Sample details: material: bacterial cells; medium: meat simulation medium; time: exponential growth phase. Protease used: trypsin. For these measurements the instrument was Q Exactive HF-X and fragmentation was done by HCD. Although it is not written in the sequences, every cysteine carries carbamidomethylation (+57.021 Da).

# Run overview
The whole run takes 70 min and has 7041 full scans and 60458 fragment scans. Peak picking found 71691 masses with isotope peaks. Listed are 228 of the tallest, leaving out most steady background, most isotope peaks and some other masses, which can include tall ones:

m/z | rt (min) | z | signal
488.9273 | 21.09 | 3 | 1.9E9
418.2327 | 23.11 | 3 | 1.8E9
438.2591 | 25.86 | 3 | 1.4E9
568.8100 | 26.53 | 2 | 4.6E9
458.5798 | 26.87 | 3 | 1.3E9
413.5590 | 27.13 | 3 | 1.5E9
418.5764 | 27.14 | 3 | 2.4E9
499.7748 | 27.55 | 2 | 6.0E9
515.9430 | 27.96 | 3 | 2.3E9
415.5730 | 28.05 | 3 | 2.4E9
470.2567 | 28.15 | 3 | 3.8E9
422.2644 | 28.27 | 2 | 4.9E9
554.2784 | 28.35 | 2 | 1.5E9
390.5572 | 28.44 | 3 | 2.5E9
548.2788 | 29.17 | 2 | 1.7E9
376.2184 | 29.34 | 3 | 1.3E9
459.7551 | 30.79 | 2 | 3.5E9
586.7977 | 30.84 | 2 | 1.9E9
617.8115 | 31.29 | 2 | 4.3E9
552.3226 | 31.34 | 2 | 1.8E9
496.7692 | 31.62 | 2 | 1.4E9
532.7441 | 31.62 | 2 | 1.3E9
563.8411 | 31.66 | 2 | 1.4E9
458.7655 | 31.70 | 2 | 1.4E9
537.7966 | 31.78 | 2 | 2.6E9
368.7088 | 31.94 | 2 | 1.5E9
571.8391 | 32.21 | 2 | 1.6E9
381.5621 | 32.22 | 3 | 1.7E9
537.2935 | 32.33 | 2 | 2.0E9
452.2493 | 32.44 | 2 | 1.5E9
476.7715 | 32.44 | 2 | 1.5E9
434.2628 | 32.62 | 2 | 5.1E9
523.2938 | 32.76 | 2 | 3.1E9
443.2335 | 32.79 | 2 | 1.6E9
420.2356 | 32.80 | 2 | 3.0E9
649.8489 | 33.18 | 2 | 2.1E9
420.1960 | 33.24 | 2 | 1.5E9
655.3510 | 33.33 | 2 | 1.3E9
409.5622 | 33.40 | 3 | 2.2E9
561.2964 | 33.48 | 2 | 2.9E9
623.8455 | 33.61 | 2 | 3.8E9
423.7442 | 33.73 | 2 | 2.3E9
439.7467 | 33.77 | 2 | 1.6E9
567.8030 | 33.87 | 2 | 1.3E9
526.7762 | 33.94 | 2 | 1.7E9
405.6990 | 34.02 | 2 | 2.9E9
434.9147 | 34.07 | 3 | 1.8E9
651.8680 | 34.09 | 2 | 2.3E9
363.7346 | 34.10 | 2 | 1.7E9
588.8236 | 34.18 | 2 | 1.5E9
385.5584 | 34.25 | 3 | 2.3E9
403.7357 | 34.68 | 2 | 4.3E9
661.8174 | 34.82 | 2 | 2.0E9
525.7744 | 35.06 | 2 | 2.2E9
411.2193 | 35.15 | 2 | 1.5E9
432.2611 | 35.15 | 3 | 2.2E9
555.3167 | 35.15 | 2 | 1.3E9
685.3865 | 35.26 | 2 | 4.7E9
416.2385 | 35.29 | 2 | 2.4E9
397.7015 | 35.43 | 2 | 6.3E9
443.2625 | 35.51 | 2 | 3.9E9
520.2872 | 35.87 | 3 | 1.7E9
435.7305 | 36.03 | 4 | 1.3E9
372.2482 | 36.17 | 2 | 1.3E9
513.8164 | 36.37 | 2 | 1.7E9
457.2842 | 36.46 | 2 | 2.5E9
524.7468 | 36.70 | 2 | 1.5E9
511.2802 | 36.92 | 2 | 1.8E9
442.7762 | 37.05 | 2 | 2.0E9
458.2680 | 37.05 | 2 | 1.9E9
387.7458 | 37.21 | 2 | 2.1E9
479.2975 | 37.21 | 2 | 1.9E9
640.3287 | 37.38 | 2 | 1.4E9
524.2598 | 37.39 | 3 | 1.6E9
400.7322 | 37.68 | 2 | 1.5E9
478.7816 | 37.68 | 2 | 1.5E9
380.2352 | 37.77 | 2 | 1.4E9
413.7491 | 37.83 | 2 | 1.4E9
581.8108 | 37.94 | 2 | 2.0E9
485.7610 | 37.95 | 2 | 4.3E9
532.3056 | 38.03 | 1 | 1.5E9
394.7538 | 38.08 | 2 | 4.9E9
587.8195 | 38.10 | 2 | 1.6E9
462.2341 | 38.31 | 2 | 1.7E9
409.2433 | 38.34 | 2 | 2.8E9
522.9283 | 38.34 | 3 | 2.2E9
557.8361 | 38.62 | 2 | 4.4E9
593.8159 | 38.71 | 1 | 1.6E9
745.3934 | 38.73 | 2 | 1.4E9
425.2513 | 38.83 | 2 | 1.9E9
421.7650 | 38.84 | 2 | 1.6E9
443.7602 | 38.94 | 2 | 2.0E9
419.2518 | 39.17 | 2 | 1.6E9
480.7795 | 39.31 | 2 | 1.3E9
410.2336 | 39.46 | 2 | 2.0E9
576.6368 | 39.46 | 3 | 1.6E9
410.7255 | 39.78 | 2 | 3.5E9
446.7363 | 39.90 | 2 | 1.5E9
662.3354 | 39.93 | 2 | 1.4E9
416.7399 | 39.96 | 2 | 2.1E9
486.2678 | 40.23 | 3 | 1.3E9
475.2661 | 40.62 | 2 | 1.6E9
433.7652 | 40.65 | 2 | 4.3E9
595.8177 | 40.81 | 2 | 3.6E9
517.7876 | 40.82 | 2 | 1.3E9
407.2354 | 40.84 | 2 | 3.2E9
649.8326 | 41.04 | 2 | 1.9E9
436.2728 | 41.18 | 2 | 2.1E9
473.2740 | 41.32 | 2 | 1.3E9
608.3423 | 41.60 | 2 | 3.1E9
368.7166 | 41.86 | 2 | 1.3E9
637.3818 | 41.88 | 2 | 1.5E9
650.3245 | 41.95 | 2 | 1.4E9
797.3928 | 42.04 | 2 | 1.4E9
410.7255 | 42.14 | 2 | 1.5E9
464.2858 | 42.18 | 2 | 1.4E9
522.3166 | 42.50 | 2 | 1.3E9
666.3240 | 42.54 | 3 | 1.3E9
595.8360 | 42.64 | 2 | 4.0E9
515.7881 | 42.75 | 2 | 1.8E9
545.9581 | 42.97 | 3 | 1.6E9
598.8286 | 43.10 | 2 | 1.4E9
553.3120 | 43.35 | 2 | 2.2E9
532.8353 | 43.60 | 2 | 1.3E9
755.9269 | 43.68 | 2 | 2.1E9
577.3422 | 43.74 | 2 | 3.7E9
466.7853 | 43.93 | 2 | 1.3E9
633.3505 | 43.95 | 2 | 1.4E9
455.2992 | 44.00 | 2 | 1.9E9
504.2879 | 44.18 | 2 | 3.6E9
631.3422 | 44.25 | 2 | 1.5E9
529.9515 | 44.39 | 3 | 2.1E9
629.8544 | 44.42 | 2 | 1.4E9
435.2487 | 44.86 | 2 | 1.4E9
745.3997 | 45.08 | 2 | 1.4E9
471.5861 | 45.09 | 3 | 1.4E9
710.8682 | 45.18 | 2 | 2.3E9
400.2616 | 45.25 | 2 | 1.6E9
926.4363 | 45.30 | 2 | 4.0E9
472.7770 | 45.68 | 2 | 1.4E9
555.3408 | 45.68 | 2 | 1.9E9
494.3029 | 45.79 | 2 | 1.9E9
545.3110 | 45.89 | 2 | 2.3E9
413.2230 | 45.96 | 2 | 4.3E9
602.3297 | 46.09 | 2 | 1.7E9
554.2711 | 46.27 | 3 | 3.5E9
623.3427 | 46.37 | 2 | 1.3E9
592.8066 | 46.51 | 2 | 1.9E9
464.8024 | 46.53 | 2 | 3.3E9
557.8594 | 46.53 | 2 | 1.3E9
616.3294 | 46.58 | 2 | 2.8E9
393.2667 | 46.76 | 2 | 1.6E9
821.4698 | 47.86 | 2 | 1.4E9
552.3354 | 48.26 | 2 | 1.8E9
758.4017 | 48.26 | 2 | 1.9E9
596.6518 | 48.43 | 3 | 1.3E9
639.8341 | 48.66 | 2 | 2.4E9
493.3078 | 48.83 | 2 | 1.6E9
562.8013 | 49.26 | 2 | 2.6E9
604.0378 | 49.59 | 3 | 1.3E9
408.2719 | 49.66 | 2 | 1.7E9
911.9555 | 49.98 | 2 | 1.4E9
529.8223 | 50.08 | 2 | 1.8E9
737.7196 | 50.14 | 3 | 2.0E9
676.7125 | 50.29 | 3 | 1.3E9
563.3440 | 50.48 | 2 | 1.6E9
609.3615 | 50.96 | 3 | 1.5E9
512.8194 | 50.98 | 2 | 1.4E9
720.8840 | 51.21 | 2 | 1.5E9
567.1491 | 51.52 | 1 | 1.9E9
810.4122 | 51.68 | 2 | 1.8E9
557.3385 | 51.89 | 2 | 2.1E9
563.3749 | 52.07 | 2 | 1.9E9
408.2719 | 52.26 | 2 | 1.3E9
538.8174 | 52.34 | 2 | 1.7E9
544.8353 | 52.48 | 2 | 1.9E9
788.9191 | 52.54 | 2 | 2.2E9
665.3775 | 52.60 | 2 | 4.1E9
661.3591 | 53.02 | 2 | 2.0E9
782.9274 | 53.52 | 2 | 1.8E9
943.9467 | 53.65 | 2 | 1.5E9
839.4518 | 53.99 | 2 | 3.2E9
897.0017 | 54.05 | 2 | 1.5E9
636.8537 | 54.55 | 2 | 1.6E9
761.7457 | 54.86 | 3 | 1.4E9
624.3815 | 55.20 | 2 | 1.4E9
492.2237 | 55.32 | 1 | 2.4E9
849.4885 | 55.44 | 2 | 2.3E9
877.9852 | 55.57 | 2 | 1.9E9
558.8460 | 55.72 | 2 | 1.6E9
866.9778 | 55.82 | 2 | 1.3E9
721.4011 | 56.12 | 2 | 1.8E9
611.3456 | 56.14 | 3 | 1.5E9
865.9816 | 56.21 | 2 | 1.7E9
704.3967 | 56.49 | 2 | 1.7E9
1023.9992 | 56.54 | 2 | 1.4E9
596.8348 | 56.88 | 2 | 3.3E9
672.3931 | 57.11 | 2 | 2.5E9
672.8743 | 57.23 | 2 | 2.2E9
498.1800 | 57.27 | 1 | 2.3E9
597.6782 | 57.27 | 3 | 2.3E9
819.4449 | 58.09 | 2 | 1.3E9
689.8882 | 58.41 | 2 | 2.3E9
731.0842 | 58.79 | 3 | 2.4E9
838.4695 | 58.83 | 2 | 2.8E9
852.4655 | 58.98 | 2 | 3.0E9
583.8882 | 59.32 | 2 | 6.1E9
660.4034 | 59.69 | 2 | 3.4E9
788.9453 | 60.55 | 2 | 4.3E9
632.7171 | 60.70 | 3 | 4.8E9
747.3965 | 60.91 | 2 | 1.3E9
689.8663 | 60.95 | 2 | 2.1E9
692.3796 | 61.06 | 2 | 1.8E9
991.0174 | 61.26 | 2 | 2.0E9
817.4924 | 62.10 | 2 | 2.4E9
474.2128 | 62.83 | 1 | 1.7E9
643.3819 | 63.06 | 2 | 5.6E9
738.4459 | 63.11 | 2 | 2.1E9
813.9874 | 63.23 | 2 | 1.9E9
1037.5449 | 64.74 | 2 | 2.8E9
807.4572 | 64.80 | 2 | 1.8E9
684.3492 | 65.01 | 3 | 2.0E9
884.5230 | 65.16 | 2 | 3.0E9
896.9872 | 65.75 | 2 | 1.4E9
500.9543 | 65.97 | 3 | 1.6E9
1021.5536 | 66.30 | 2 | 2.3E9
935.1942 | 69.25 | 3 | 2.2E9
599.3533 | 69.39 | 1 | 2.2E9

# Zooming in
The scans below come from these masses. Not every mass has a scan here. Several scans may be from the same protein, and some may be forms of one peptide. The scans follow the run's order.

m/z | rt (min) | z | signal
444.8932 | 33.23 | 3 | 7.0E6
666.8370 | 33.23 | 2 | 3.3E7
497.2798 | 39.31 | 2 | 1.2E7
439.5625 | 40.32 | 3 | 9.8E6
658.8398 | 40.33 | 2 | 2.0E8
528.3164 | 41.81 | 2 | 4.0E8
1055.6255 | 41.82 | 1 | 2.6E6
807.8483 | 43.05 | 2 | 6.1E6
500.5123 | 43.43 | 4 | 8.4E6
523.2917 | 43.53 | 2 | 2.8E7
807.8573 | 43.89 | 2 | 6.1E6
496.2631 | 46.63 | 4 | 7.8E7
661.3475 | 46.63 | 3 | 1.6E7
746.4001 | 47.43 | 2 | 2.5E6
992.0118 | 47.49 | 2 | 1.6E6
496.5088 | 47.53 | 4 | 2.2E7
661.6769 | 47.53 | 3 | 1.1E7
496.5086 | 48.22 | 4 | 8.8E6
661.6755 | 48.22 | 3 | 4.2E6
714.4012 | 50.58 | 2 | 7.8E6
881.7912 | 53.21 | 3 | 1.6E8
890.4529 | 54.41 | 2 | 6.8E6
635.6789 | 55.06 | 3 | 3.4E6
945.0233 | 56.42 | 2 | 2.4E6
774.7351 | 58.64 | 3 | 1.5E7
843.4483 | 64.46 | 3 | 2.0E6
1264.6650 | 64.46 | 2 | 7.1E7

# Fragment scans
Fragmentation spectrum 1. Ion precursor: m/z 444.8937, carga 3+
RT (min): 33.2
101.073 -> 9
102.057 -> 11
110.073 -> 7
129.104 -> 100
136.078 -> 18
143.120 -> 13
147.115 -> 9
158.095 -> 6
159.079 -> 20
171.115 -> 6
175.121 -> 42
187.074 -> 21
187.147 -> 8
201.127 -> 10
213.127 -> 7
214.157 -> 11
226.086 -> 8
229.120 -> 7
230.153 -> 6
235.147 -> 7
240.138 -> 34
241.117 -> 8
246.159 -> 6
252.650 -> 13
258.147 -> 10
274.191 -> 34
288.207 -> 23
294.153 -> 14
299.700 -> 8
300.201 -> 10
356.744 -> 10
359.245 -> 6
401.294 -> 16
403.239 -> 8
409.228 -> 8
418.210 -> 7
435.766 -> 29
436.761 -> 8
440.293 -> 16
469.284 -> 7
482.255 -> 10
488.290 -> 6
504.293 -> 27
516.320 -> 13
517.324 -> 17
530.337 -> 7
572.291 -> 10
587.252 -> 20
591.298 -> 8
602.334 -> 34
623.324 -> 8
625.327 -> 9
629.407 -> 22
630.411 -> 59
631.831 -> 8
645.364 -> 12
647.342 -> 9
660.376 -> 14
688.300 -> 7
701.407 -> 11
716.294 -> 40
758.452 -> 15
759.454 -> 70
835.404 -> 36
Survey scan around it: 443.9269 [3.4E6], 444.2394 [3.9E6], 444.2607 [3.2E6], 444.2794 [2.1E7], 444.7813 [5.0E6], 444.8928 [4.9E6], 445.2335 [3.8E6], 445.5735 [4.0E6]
Peptide candidates: {"REEGDELPIM(ox)K": "90%"}
Identified fragments: imm E = 102.06, y1-H2O = 129.10, y1 = 147.12, y2-CH4SO = 230.15, y4++ = 252.65, y2 = 294.15, y4-CH4SO = 440.29, y4 = 504.29, b5 = 587.25, a6 = 688.30, b6 = 716.29
Probable second peptide in the scan: KELIEVR, 2+, precursor 443.78. Ions: y1 = 175.12, b2 = 258.15, y2 = 274.19, y3 = 403.24, y4 = 516.32, y5 = 629.41, y6 = 758.45

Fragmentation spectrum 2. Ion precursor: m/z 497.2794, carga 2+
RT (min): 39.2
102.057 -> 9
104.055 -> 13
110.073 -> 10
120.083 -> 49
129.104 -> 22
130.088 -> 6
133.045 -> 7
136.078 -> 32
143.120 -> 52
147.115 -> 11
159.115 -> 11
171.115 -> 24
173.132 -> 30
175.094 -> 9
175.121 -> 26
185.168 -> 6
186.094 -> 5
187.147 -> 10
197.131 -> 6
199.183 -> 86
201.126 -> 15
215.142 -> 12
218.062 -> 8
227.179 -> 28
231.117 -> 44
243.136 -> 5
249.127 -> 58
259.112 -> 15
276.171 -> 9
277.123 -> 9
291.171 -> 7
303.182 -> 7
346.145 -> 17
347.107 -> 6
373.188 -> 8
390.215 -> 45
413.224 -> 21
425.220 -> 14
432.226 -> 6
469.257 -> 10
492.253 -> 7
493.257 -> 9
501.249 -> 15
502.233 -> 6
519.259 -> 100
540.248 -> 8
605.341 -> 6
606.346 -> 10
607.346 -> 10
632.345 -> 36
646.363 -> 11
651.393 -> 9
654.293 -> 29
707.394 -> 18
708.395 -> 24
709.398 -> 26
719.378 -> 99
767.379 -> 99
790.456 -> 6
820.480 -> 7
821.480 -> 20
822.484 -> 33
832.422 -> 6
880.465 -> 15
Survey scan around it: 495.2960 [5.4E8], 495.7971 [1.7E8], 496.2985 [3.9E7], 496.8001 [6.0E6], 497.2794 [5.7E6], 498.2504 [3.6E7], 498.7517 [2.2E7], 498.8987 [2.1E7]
Peptide candidates: {"IILNDSYR": "95%"}
Identified fragments: imm Y = 136.08, y1 = 175.12, a2 = 199.18, b2 = 227.18, y3 = 425.22, y7-NH3++ = 432.23, y4 = 540.25, y5 = 654.29, y6 = 767.38, y7 = 880.47
Probable second peptide in the scan: EFSLENTR, 2+, precursor 498.25. Ions: y2 = 276.17, b2 = 277.12, y3 = 390.22, y4 = 519.26, y5 = 632.35, y6 = 719.38

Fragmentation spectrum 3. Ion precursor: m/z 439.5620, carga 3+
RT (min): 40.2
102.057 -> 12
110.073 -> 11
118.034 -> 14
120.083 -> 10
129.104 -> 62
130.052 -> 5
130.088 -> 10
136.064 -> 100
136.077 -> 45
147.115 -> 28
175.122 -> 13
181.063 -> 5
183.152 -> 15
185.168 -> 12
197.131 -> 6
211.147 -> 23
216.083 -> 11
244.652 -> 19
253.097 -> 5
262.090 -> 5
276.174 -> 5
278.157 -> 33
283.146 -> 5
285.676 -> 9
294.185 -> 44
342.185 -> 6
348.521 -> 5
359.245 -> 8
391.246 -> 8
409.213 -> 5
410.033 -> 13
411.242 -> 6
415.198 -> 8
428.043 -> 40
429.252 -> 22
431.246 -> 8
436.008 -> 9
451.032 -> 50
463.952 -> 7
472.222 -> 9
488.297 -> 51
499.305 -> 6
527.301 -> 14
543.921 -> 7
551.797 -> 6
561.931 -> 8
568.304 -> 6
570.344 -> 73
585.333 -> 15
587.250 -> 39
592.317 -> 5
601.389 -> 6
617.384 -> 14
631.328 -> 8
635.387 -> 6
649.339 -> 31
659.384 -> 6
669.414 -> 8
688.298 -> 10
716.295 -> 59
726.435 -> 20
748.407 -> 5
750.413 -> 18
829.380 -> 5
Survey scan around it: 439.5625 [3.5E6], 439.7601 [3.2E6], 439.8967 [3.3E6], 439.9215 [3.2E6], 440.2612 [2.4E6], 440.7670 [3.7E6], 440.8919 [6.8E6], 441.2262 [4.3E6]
Compared with scan 1, this peptide measures about 16.00 Da lighter. The peaks in common include that scan's b5, b6 and y1. Shifted by that mass, divided by the ion's charge: that scan's y2 to 278.16, y4 to 488.30, y4++ to 244.65.
Peptide candidates: {"REEGDELPIMK": "99%"}
Identified fragments: imm E = 102.06, y1-H2O = 129.10, y1-NH3 = 130.09, y1 = 147.12, y4++ = 244.65, y2 = 278.16, y3 = 391.25, b3 = 415.20, b4 = 472.22, y4 = 488.30, b5 = 587.25, a6 = 688.30, b6 = 716.30, b7 = 829.38
Probable second peptide in the scan: KDIIDFK, 2+, precursor 439.76. Ions: y2 = 294.19, y3 = 409.21, b5 = 585.33, y5 = 635.39, y6 = 750.41

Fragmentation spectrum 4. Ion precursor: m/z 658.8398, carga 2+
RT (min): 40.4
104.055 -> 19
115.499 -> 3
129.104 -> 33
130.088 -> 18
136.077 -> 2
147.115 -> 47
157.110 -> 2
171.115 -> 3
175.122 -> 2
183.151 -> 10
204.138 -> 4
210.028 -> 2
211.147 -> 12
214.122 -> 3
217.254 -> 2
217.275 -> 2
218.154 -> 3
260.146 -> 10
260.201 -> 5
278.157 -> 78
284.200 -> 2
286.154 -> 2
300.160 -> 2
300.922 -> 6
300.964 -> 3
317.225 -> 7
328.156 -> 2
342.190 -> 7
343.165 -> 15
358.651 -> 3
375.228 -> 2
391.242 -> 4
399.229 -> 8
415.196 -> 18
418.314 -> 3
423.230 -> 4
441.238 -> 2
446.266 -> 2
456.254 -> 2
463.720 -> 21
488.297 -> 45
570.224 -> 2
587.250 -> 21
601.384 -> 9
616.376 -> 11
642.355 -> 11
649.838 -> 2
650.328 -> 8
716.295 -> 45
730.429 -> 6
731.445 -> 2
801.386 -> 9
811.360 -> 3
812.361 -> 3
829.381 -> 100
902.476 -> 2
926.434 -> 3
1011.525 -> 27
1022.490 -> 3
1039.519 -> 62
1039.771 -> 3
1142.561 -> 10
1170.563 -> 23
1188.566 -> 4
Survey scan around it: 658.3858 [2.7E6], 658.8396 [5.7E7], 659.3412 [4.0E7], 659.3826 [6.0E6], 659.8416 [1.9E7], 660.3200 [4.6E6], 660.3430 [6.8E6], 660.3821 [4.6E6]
Same neutral mass as scan 3, in a different charge state and at about the same time. Recurring here: scan 3's b3, b5, b6, b7, y1, y2, y3 and y4.
Peptide candidates: {"REEGDELPIMK": "99%"}
Identified fragments: imm M = 104.06, y1-H2O = 129.10, y1-NH3 = 130.09, y1 = 147.12, internal-LP-CO = 183.15, internal-LP = 211.15, y2-H2O = 260.15, y2 = 278.16, b2 = 286.15, internal-PIM = 342.19, b6++ = 358.65, y3 = 391.24, b3 = 415.20, y7++ = 423.23, b8++ = 463.72, y4 = 488.30, b5-NH3 = 570.22, b5 = 587.25, y5 = 601.38, p-H2O++ = 649.84, p-NH3++ = 650.33, b6 = 716.30, y6 = 730.43, a7 = 801.39, b7-NH3 = 812.36, b7 = 829.38, y8 = 902.48, b8 = 926.43, a9 = 1011.53, b9-NH3 = 1022.49, b9 = 1039.52, y10-H2O = 1142.56, b10 = 1170.56

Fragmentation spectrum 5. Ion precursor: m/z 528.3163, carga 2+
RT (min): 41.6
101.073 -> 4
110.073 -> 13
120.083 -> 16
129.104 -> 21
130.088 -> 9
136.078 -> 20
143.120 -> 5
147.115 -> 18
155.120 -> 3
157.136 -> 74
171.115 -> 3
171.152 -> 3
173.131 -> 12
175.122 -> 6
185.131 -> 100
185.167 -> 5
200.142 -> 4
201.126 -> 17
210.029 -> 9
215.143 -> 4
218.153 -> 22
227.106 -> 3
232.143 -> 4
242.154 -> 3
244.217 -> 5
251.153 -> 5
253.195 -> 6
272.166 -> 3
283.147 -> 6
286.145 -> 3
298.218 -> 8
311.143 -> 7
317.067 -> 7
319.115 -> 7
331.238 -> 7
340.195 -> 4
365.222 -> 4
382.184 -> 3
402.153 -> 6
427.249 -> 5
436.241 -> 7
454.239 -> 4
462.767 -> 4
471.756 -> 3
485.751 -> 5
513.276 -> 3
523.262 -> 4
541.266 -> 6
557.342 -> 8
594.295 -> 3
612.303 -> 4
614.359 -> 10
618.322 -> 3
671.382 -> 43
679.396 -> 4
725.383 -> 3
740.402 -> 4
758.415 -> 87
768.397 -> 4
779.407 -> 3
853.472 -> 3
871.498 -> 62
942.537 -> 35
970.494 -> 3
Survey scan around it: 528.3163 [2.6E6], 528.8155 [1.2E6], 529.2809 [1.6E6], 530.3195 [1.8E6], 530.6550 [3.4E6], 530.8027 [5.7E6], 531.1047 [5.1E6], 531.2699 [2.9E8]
Peptide candidates: {"IALSGGPELAK": "99%"}
Identified fragments: y1-H2O = 129.10, y1-NH3 = 130.09, y1 = 147.12, a2 = 157.14, b2 = 185.13, y2-H2O = 200.14, y2-NH3 = 201.13, y2 = 218.15, internal-PE = 227.11, internal-ALS = 272.17, b3 = 298.22, y3 = 331.24, internal-PEL = 340.20, y9-H2O++ = 427.25, y10-H2O++ = 462.77, y5 = 557.34, y6 = 614.36, y7 = 671.38, y8-H2O = 740.40, y8 = 758.42, y9 = 871.50, y10 = 942.54

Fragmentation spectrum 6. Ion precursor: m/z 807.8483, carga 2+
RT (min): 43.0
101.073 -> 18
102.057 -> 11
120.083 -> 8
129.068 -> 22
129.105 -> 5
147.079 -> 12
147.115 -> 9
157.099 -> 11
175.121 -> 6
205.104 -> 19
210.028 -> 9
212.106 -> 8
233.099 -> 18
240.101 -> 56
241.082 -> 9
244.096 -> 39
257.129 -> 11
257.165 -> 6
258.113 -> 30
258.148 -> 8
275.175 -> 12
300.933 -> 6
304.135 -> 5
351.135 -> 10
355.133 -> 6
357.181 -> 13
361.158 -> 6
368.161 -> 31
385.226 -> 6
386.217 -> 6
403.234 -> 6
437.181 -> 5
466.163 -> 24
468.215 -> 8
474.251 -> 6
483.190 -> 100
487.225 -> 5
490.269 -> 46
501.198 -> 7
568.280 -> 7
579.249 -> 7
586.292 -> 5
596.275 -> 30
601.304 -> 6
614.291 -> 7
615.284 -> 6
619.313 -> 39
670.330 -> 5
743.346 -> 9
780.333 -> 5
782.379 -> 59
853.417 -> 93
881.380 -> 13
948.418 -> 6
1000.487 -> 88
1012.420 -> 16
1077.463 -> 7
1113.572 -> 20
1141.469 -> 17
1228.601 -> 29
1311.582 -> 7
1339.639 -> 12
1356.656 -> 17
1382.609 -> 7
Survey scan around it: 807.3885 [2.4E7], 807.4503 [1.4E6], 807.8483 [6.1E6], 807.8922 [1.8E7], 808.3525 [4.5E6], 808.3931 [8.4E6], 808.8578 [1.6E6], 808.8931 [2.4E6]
Peptide candidates: {"TMAGLEMTEEM(ox)AER": "90%"}
Identified fragments: imm E = 102.06, y1 = 175.12, a2 = 205.10, b2 = 233.10, b3 = 304.14, b4 = 361.16, y6 = 780.33, y7 = 881.38, y8-CH4SO = 948.42, y8 = 1012.42, y9-CH4SO = 1077.46, y9 = 1141.47, y11 = 1311.58, y12 = 1382.61
Probable second peptide in the scan: EQQDLFAYESQQK, 2+, precursor 807.39. Ions: y1 = 147.12, b2 = 258.11, y2 = 275.18, y3 = 403.23, y4 = 490.27, b4 = 501.20, b5 = 614.29, y5 = 619.31, y6 = 782.38, y7 = 853.42, y8 = 1000.49, y9 = 1113.57, y10 = 1228.60, y11 = 1356.66

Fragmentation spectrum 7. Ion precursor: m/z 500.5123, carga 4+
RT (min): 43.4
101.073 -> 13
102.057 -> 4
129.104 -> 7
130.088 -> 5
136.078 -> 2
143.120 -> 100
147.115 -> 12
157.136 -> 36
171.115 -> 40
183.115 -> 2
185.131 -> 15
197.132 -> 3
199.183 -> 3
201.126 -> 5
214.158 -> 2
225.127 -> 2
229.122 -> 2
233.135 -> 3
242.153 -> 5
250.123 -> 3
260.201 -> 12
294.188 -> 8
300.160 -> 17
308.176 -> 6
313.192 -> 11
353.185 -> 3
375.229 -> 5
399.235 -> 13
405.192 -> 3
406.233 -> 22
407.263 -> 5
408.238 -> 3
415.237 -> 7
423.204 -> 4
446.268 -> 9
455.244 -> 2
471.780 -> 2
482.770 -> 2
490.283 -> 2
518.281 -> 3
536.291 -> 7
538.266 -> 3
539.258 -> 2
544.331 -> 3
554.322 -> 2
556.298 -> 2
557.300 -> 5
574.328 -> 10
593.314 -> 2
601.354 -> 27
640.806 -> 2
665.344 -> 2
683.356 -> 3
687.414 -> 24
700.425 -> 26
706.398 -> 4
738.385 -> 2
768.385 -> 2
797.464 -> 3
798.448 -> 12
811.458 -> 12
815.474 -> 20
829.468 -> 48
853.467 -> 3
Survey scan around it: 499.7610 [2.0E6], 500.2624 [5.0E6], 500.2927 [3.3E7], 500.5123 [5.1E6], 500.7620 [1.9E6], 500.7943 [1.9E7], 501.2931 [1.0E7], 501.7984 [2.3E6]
Peptide candidates: none found

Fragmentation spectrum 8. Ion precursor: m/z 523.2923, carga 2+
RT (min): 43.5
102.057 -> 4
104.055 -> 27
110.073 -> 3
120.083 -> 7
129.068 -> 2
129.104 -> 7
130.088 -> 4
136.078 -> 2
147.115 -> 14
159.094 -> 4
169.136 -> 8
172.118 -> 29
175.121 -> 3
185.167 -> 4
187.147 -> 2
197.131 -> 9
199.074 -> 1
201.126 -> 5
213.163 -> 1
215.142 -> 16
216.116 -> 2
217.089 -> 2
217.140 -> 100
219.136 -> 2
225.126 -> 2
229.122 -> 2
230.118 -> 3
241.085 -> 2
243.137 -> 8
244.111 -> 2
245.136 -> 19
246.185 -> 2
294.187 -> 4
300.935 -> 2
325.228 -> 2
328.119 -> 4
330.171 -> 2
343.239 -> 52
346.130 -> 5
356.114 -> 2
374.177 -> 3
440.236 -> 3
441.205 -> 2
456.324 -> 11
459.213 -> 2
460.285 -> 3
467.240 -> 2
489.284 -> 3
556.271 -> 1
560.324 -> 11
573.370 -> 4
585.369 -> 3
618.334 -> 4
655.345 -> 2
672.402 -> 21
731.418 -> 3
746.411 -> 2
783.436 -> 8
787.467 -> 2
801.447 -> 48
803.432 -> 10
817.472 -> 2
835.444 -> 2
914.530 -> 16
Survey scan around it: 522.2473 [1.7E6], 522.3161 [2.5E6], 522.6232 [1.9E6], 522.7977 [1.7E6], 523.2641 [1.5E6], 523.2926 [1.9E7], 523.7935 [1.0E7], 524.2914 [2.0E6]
Peptide candidates: {"MLESELPVK": "99%"}
Identified fragments: imm E = 102.06, imm M = 104.06, y1-H2O = 129.10, y1-NH3 = 130.09, y1 = 147.12, internal-PV-CO = 169.14, internal-PV = 197.13, internal-LE-CO = 215.14, a2 = 217.14, internal-LE-H2O = 225.13, internal-LE = 243.14, b2 = 245.14, y2 = 246.19, y3-H2O = 325.23, internal-ESE-H2O = 328.12, internal-LES = 330.17, y3 = 343.24, internal-ESE = 346.13, b3 = 374.18, y4 = 456.32, internal-LESE = 459.21, y5 = 585.37, y6 = 672.40, y7-H2O = 783.44, y7 = 801.45, y8 = 914.53

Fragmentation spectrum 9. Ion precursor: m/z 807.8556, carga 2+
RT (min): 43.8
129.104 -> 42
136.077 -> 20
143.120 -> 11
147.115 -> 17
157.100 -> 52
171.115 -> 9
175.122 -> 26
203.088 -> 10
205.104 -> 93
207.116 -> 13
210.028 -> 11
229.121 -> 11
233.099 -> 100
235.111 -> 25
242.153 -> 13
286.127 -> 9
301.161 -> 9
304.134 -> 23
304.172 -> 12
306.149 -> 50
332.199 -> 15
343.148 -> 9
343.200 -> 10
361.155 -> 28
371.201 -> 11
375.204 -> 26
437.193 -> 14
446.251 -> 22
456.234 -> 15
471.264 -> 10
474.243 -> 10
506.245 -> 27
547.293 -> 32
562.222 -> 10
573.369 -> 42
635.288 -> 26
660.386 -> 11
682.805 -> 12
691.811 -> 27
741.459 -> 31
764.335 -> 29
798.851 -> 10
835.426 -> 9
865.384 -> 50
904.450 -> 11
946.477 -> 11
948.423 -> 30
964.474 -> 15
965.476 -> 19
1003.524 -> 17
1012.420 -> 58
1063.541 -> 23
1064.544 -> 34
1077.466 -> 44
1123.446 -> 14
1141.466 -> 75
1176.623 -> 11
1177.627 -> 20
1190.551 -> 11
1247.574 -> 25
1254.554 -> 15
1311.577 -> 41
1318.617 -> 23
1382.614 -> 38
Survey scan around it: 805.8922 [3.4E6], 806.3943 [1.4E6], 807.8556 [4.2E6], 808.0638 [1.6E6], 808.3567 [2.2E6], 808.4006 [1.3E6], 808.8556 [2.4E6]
Same precursor as scan 6. A modification may sit on another residue here, which would move the fragments between the two sites. The peaks in common include that scan's b2, b3, b4, y1, y8, y9, y11 and y12.
Peptide candidates: {"TMAGLEM(ox)TEEMAER": "99%"}
Identified fragments: internal-GL-CO = 143.12, internal-GL = 171.12, y1 = 175.12, internal-MA = 203.09, a2 = 205.10, b2 = 233.10, internal-AGL = 242.15, b3-H2O = 286.13, b3 = 304.13, b4-H2O = 343.15, b4 = 361.16, internal-AGLE = 371.20, y3 = 375.20, a5 = 446.25, b5-H2O = 456.23, b5 = 474.24, y4 = 506.25, y5 = 635.29, y12-H2O++ = 682.81, y12++ = 691.81, y6 = 764.34, p-H2O++ = 798.85, y7 = 865.38, y8-CH4SO = 948.42, y8 = 1012.42, y9-CH4SO = 1077.47, y9-H2O = 1123.45, y9 = 1141.47, y10-CH4SO = 1190.55, y11-CH4SO = 1247.57, y10 = 1254.55, y11 = 1311.58, y12-CH4SO = 1318.62, y12 = 1382.61
Probable second peptide in the scan: YAAMIVENSESGITK, 2+, precursor 806.91. Ions: y1 = 147.12, b2 = 235.11, b3 = 306.15, b4 = 437.19, y8 = 835.43, y9 = 964.47, y10 = 1063.54, y11 = 1176.62

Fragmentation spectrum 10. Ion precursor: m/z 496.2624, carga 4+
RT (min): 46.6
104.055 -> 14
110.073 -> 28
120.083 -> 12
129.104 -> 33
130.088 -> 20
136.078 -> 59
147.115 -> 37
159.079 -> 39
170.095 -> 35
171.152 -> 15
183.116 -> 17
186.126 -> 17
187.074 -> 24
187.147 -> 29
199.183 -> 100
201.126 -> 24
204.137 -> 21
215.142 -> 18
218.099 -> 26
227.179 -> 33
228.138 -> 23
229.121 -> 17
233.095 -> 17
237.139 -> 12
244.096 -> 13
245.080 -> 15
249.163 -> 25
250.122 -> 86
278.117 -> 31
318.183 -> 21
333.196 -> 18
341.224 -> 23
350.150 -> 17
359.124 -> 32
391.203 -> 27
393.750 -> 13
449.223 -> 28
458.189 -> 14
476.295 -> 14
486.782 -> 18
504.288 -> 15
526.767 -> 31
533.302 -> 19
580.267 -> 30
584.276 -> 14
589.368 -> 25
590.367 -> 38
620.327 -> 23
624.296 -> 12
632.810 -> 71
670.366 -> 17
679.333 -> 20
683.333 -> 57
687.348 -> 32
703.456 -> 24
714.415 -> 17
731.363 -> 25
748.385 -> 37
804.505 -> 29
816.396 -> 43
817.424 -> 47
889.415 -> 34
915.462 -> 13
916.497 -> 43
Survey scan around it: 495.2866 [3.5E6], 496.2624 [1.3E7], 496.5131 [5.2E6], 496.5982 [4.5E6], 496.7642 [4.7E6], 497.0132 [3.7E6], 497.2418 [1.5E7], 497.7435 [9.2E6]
Peptide candidates: {"LLNYITPDHVHVMMNGK": "99%"}
Identified fragments: imm M = 104.06, imm H = 110.07, y1-H2O = 129.10, y1-NH3 = 130.09, imm Y = 136.08, y1 = 147.12, y2-H2O = 186.13, internal-IT-CO = 187.15, a2 = 199.18, y2 = 204.14, internal-IT = 215.14, b2 = 227.18, internal-LN = 228.14, internal-HV = 237.14, internal-NY-CO = 250.12, internal-NY = 278.12, y3 = 318.18, b3 = 341.22, internal-PDH = 350.15, internal-LNY = 391.20, y4 = 449.22, a4 = 476.30, b4 = 504.29, y9++ = 526.77, y5 = 580.27, y10++ = 584.28, y11-NH3++ = 624.30, y11++ = 632.81, y6 = 679.33, y12++ = 683.33, y13-NH3++ = 731.36, y7 = 816.40, y8 = 915.46

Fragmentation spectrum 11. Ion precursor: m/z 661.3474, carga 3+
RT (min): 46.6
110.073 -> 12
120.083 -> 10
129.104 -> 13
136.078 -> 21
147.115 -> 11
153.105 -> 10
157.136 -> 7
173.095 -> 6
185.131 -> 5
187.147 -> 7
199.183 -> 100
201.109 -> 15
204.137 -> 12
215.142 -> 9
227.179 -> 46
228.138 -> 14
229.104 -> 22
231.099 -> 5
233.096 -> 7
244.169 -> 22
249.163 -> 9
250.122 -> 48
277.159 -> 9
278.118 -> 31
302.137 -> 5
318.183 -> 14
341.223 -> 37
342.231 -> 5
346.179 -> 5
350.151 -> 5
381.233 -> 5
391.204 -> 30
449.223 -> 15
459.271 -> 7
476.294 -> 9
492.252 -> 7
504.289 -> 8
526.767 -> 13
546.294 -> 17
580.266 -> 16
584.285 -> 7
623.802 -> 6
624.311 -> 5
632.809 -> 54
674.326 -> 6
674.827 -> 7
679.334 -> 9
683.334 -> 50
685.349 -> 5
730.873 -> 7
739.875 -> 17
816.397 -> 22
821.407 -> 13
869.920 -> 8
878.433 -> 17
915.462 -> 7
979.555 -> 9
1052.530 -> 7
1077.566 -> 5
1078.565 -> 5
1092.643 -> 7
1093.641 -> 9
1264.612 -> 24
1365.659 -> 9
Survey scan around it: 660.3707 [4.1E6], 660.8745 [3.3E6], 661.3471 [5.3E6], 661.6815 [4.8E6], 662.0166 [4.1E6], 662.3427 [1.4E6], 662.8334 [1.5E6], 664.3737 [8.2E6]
The same neutral mass as scan 10, at another charge and at about the same time. The peaks in common include that scan's y5, y6, y7, y8, y9++, y10++, y11++ and y12++.
Peptide candidates: {"LLNYITPDHVHVMMNGK": "99%"}
Identified fragments: imm H = 110.07, y1-H2O = 129.10, imm Y = 136.08, y1 = 147.12, internal-IT-CO = 187.15, a2 = 199.18, y2 = 204.14, internal-IT = 215.14, b2 = 227.18, internal-LN = 228.14, internal-YI-CO = 249.16, internal-NY-CO = 250.12, internal-YI = 277.16, internal-NY = 278.12, y3 = 318.18, b3 = 341.22, internal-PDH = 350.15, internal-LNY = 391.20, y4 = 449.22, a4 = 476.29, internal-NYIT = 492.25, b4 = 504.29, y9++ = 526.77, y5 = 580.27, y10++ = 584.29, y11-H2O++ = 623.80, y11++ = 632.81, y12-H2O++ = 674.33, y12-H2O++ isotope = 674.83, y6 = 679.33, y12++ = 683.33, internal-PDHVHV = 685.35, y13-H2O++ = 730.87, y13++ = 739.88, y7 = 816.40, y14++ = 821.41, y15-NH3++ = 869.92, y15++ = 878.43, y8 = 915.46, y9 = 1052.53, y11 = 1264.61, y12 = 1365.66

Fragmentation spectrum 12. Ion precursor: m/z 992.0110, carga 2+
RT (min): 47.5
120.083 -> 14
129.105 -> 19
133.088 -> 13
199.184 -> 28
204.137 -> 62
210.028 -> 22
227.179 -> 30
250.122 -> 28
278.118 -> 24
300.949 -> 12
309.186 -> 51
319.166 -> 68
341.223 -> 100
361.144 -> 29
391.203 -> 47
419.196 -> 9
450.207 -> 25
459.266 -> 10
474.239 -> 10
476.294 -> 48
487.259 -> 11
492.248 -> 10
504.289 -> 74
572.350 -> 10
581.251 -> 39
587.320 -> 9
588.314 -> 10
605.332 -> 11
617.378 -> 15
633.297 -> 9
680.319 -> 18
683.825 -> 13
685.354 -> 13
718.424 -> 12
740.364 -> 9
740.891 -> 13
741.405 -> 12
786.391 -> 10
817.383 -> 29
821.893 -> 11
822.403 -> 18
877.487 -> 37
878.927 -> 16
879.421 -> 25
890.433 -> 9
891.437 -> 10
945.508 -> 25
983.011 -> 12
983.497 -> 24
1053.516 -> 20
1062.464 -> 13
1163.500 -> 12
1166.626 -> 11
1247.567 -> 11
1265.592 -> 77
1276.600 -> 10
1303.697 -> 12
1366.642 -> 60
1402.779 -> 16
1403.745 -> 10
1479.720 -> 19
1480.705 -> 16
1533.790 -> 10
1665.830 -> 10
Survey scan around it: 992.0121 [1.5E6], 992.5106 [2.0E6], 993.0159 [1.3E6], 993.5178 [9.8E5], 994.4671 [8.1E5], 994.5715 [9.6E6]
Against scan 10, the neutral mass is about 0.99 Da heavier. The peaks in common include scan 10's b2, b3, b4 and y2. Shifted by that mass: scan 10's y3 to 319.17, y4 to 450.21, y5 to 581.25, y6 to 680.32, y7 to 817.38.
Peptide candidates: {"LLNYITPDHVHVMMN(deam)GK": "99%"}
Identified fragments: y1-H2O = 129.11, a2 = 199.18, y2 = 204.14, b2 = 227.18, internal-NY-CO = 250.12, internal-NY = 278.12, y3 = 319.17, b3 = 341.22, internal-LNY = 391.20, y4 = 450.21, a4 = 476.29, b4-NH3 = 487.26, b4 = 504.29, y5 = 581.25, b5 = 617.38, y11++ = 633.30, y6 = 680.32, y12++ = 683.83, internal-PDHVHV = 685.35, b6 = 718.42, y13++ = 740.36, y7 = 817.38, y14++ = 821.89, y15++ = 878.93, b15++ = 890.43, p-H2O++ = 983.01, p-NH3++ = 983.50, y9 = 1053.52, b10 = 1166.63, y11 = 1265.59, b11 = 1303.70, y12 = 1366.64, b12 = 1402.78, y13 = 1479.72

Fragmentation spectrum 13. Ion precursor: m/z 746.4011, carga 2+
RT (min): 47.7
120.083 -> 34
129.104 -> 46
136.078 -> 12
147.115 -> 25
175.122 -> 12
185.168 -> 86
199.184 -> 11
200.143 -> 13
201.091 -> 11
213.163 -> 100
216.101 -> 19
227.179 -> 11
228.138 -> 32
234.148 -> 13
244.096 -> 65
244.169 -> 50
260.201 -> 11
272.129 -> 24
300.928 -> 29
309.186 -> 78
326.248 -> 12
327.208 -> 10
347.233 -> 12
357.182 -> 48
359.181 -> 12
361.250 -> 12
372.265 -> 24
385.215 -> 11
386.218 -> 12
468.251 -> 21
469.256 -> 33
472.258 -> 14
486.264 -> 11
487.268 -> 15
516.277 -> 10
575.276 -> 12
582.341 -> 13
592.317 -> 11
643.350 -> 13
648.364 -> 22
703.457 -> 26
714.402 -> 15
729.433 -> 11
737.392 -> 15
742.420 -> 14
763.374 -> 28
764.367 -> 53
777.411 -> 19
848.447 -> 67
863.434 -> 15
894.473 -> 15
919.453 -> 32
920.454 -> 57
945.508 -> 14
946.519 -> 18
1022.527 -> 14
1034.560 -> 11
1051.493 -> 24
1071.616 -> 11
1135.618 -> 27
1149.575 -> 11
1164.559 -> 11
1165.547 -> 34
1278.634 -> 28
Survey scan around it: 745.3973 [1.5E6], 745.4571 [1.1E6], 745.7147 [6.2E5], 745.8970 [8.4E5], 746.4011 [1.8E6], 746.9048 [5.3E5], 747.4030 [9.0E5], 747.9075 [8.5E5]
Peptide candidates: {"NEILQM(ox)MMIKPK": "60%", "NEILQMM(ox)MIKPK": "25%", "NEILQMMM(ox)IKPK": "15%"}
Identified fragments (best match): y1-H2O = 129.10, y1 = 147.12, a2 = 216.10, b2 = 244.10, y2 = 244.17, b3 = 357.18, y3 = 372.27, p-CH4SO++ = 714.40, p-H2O++ = 737.39, y7 = 894.47, y8 = 1022.53, y9-CH4SO = 1071.62, y9 = 1135.62

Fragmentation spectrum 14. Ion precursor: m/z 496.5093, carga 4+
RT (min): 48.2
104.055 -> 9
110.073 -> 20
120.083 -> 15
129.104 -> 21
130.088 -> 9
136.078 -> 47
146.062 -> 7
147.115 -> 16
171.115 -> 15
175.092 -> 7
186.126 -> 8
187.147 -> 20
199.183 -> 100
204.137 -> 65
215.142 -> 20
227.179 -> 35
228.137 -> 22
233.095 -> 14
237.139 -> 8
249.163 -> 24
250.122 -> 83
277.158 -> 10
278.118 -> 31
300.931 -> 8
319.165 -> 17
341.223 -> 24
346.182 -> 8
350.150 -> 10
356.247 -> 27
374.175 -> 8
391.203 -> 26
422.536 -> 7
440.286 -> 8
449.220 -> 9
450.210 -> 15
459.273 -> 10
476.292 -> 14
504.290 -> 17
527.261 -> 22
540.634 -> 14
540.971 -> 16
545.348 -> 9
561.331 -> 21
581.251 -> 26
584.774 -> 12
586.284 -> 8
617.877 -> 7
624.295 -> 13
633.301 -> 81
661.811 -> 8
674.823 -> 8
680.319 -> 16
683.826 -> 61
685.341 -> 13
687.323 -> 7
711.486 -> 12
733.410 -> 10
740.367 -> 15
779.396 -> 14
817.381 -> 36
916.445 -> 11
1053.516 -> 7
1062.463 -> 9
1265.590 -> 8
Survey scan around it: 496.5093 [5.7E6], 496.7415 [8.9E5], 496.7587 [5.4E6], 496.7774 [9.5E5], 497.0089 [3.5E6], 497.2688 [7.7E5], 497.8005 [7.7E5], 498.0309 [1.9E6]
The same neutral mass as scan 12, in a different charge state. The peaks in common include scan 12's y5, y6, y7, y9, y11, y11++, y12++ and y13++.
Peptide candidates: {"LLNYITPDHVHVMMN(deam)GK": "99%"}
Identified fragments: imm M = 104.06, imm H = 110.07, y1-H2O = 129.10, y1-NH3 = 130.09, imm Y = 136.08, y1 = 147.12, y2-H2O = 186.13, internal-IT-CO = 187.15, a2 = 199.18, y2 = 204.14, internal-IT = 215.14, b2 = 227.18, internal-LN = 228.14, internal-HV = 237.14, internal-YI-CO = 249.16, internal-NY-CO = 250.12, internal-YI = 277.16, internal-NY = 278.12, y3 = 319.17, b3 = 341.22, internal-PDH = 350.15, internal-LNY = 391.20, y11+++ = 422.54, internal-PDHV = 449.22, y4 = 450.21, a4 = 476.29, b4 = 504.29, y9++ = 527.26, y5 = 581.25, y10++ = 584.77, y15+++ = 586.28, y11-H2O++ = 624.30, y11++ = 633.30, y12-H2O++ = 674.82, y6 = 680.32, y12++ = 683.83, y13++ = 740.37, y7 = 817.38, y8 = 916.45, y9 = 1053.52, y11 = 1265.59

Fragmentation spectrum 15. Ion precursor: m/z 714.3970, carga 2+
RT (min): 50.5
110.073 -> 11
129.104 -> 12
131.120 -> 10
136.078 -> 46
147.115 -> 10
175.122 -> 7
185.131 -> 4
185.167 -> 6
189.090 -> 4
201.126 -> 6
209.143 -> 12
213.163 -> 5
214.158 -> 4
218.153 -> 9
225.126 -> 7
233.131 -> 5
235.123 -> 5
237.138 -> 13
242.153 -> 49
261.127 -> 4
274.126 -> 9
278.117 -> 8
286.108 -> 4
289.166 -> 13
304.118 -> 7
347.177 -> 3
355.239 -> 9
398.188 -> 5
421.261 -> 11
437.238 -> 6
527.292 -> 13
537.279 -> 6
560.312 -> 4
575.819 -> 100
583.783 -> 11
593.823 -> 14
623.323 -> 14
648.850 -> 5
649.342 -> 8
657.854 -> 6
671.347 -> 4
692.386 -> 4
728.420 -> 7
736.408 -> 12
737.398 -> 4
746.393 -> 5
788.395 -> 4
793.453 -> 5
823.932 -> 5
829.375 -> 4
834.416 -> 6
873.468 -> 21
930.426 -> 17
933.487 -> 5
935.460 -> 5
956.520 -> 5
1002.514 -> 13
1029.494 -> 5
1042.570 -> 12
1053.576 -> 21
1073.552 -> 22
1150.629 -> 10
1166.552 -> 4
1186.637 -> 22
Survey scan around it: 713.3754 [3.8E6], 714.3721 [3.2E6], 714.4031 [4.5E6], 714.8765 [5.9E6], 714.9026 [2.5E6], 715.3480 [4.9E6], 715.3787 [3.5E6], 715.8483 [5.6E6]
Peptide candidates: {"IQIAEHISDVFR": "99%"}
Identified fragments: imm H = 110.07, y1 = 175.12, a2 = 214.16, b2-NH3 = 225.13, b2 = 242.15, b3 = 355.24, y3 = 421.26, y7++ = 437.24, y9++ = 537.28, y10++ = 593.82, y5 = 623.32, y11-H2O++ = 648.85, y11-NH3++ = 649.34, y11++ = 657.85, b6 = 692.39, y6 = 736.41, y7 = 873.47, y8 = 1002.51, y9 = 1073.55, y10 = 1186.64

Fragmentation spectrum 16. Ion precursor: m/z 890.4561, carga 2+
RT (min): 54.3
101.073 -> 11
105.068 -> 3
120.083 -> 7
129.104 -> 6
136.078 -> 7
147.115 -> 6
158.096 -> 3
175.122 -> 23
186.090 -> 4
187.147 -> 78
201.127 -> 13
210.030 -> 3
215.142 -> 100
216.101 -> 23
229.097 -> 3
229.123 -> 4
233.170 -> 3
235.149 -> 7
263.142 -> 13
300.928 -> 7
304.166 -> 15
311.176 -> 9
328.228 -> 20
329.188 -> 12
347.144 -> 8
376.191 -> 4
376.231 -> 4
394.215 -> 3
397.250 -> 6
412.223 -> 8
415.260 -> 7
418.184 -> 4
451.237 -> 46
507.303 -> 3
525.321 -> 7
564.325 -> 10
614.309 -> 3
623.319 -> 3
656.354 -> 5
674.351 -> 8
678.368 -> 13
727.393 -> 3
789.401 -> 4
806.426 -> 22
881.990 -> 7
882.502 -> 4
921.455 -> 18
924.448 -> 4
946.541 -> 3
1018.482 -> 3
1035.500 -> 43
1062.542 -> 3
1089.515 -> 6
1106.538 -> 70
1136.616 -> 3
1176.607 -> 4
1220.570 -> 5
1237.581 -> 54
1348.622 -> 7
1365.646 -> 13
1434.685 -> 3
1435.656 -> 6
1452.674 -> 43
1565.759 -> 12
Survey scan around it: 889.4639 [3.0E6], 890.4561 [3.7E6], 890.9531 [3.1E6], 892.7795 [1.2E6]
Peptide candidates: {"TIISQMANDQNIFER": "99%"}
Identified fragments: imm Q = 101.07, imm F = 120.08, y1-NH3 = 158.10, y1 = 175.12, internal-AN = 186.09, a2 = 187.15, internal-IS = 201.13, b2 = 215.14, internal-SQ = 216.10, y2 = 304.17, internal-ISQ-H2O = 311.18, b3 = 328.23, internal-ISQ = 329.19, internal-SQM = 347.14, b4-H2O = 397.25, b4 = 415.26, internal-SQMA = 418.18, y3 = 451.24, y4 = 564.33, b6-H2O = 656.35, y5 = 678.37, b7-H2O = 727.39, y6-NH3 = 789.40, y6 = 806.43, y7 = 921.46, y8-NH3 = 1018.48, y8 = 1035.50, y9-NH3 = 1089.52, y9 = 1106.54, y10 = 1237.58, y11-NH3 = 1348.62, y11 = 1365.65, y12-NH3 = 1435.66, y12 = 1452.67, y13 = 1565.76

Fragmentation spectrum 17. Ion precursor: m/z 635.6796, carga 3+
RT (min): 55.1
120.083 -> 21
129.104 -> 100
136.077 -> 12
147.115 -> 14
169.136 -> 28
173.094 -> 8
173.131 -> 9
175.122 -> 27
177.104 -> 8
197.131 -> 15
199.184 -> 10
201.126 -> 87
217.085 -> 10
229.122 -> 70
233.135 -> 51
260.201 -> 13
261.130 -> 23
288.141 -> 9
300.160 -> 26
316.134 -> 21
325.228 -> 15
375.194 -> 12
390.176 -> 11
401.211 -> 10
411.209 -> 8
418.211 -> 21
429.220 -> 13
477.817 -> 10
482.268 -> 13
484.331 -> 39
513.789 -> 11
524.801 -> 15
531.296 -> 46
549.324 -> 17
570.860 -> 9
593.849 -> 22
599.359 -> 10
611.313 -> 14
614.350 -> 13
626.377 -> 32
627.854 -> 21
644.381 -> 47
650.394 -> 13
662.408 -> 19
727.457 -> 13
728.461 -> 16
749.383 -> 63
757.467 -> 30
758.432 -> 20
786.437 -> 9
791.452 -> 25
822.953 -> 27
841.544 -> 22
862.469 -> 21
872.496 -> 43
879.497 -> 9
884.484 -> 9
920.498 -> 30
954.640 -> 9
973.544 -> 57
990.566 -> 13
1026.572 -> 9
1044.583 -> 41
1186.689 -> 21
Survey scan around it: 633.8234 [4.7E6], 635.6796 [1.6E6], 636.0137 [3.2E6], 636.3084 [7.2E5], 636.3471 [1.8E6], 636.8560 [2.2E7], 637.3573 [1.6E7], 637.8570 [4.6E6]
Peptide candidates: {"M(ox)LESELPVKLPQWYR": "99%"}
Identified fragments: imm Y = 136.08, y1 = 175.12, b2-CH4SO = 197.13, a2 = 233.14, b2 = 261.13, internal-PVK = 325.23, y5++ = 375.19, b3 = 390.18, y9++ = 593.85, p-CH4SO+++ = 614.35, y10++ = 650.39, y5 = 749.38, y12++ = 758.43, y13++ = 822.95, y6 = 862.47, y14++ = 879.50, y7-NH3 = 973.54, y7 = 990.57, y9 = 1186.69

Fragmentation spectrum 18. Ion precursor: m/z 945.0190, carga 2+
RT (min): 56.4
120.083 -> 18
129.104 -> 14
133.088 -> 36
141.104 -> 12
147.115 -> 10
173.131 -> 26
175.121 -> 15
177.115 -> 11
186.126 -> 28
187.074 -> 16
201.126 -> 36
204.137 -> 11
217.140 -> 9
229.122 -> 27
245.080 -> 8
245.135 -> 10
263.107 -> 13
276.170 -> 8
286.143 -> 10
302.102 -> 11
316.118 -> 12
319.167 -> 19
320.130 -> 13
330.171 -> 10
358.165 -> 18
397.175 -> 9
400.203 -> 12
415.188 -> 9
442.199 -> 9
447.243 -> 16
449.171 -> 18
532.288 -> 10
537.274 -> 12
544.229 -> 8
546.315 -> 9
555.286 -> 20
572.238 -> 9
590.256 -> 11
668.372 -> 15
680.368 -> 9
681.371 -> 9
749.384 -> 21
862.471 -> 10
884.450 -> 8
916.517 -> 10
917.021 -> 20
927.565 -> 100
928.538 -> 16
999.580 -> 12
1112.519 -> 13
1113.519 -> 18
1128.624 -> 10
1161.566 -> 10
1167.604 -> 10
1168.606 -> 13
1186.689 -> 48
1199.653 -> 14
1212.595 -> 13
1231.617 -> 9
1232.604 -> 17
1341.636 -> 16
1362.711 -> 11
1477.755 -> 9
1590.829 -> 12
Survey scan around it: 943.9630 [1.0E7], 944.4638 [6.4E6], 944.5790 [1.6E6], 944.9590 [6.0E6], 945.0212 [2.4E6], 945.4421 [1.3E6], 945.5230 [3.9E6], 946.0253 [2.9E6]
Compared with scan 17, the neutral mass is about 15.99 Da lighter. Recurring here: scan 17's y1, y5, y6 and y9. Shifted by that mass: scan 17's b2 to 245.14.
Peptide candidates: {"MLESELPVKLPQWYR": "90%"}
Identified fragments: y1 = 175.12, a2 = 217.14, b2 = 245.14, b5 = 590.26, y5 = 749.38, y6 = 862.47, y9 = 1186.69

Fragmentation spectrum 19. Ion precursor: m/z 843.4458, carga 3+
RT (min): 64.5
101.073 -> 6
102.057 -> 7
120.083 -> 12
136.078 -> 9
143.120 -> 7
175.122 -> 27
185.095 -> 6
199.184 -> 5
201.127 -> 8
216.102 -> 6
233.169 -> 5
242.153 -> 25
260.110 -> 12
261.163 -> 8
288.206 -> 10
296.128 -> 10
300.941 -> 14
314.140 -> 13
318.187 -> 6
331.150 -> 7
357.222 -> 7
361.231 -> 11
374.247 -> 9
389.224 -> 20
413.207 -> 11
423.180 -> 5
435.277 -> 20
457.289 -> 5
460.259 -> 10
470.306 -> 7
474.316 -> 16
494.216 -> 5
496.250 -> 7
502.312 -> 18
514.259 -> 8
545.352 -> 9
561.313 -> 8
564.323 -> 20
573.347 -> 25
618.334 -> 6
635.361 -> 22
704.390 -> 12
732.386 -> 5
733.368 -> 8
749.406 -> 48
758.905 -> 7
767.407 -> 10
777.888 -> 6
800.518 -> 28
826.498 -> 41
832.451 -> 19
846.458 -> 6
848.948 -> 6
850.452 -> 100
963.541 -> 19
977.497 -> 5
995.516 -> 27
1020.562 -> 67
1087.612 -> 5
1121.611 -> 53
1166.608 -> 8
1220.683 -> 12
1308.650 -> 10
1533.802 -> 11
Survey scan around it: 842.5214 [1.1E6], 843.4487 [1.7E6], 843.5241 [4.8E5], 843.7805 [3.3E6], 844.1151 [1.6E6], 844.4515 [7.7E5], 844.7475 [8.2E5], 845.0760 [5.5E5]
Peptide candidates: {"AGLFLAMQYPSEVTGITNAEFIR": "99%"}
Identified fragments: a2 = 101.07, imm E = 102.06, imm F = 120.08, imm Y = 136.08, y1 = 175.12, internal-PS = 185.10, internal-VT = 201.13, internal-TN = 216.10, internal-LF-CO = 233.17, b3 = 242.15, internal-MQ = 260.11, internal-LF = 261.16, y2 = 288.21, internal-PSE-H2O = 296.13, internal-PSE = 314.14, y5++ = 318.19, internal-AMQ = 331.15, a4 = 361.23, internal-LFL = 374.25, b4 = 389.22, internal-PSEV = 413.21, y3 = 435.28, a5 = 474.32, internal-AMQY = 494.22, b5 = 502.31, internal-PSEVT = 514.26, a6 = 545.35, y10++ = 561.31, y4 = 564.32, b6 = 573.35, y5-NH3 = 618.33, y5 = 635.36, b7 = 704.39, y6 = 749.41, y14++ = 767.41, b8 = 832.45, y15++ = 848.95, y7 = 850.45, y8 = 963.54, b9-H2O = 977.50, b9 = 995.52, y9 = 1020.56, y10 = 1121.61, y11 = 1220.68, b12 = 1308.65, y14 = 1533.80

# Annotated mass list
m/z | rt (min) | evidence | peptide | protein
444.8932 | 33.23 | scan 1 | REEGDELPIM(ox)K | sufC
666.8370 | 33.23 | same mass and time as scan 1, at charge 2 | REEGDELPIM(ox)K | sufC
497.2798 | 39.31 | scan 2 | IILNDSYR | Putative magnesium efflux pump (A0A2X0RVI5)
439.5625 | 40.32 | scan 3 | REEGDELPIMK | sufC
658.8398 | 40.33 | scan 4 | REEGDELPIMK | sufC
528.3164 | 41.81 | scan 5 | IALSGGPELAK | sufC
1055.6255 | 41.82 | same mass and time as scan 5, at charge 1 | IALSGGPELAK | sufC
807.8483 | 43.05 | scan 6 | TMAGLEMTEEM(ox)AER | sufC
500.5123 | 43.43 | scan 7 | unlabelled | -
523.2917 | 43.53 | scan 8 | MLESELPVK | Knr4/Smi1-like domain-containing protein (A0A1D2L6H6)
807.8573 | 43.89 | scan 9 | TMAGLEM(ox)TEEMAER | sufC
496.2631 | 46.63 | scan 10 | LLNYITPDHVHVMMNGK | sufC
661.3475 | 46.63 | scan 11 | LLNYITPDHVHVMMNGK | sufC
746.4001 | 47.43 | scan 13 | NEILQM(ox)MMIKPK (site uncertain) | sufC
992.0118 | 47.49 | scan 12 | LLNYITPDHVHVMMN(deam)GK | sufC
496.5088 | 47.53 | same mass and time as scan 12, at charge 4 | LLNYITPDHVHVMMN(deam)GK | sufC
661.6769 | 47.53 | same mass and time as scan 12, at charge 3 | LLNYITPDHVHVMMN(deam)GK | sufC
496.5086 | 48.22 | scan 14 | LLNYITPDHVHVMMN(deam)GK | sufC
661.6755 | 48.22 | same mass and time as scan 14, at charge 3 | LLNYITPDHVHVMMN(deam)GK | sufC
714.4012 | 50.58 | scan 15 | IQIAEHISDVFR | Knr4/Smi1-like domain-containing protein (A0A1D2L6H6)
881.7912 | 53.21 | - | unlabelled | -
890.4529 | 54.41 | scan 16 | TIISQMANDQNIFER | Putative magnesium efflux pump (A0A2X0RVI5)
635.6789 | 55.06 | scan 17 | M(ox)LESELPVKLPQWYR | Knr4/Smi1-like domain-containing protein (A0A1D2L6H6)
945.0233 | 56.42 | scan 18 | MLESELPVKLPQWYR | Knr4/Smi1-like domain-containing protein (A0A1D2L6H6)
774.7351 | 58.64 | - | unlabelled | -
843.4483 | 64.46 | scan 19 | AGLFLAMQYPSEVTGITNAEFIR | sufC
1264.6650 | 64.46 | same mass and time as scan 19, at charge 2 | AGLFLAMQYPSEVTGITNAEFIR | sufC

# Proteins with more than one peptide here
- Scans 1, 3, 4, 5, 6, 9, 10, 11, 12, 13, 14 and 19: 6 peptides of Fe-S cluster assembly ATPase SufC (sufC, A0A291KH10). These scans cover residues 82-104, 111-121, 129-142, 156-167 and 209-236 of its 262 residues.
- Scans 2 and 16: 2 peptides of Putative magnesium efflux pump (BTBSAS_10119, A0A2X0RVI5). These scans cover residues 186-193 and 269-283 of its 431 residues.
- Scans 8, 15, 17 and 18: 3 peptides of Knr4/Smi1-like domain-containing protein (BTBSAS_20218, A0A1D2L6H6). These scans cover residues 35-49 and 150-161 of its 168 residues.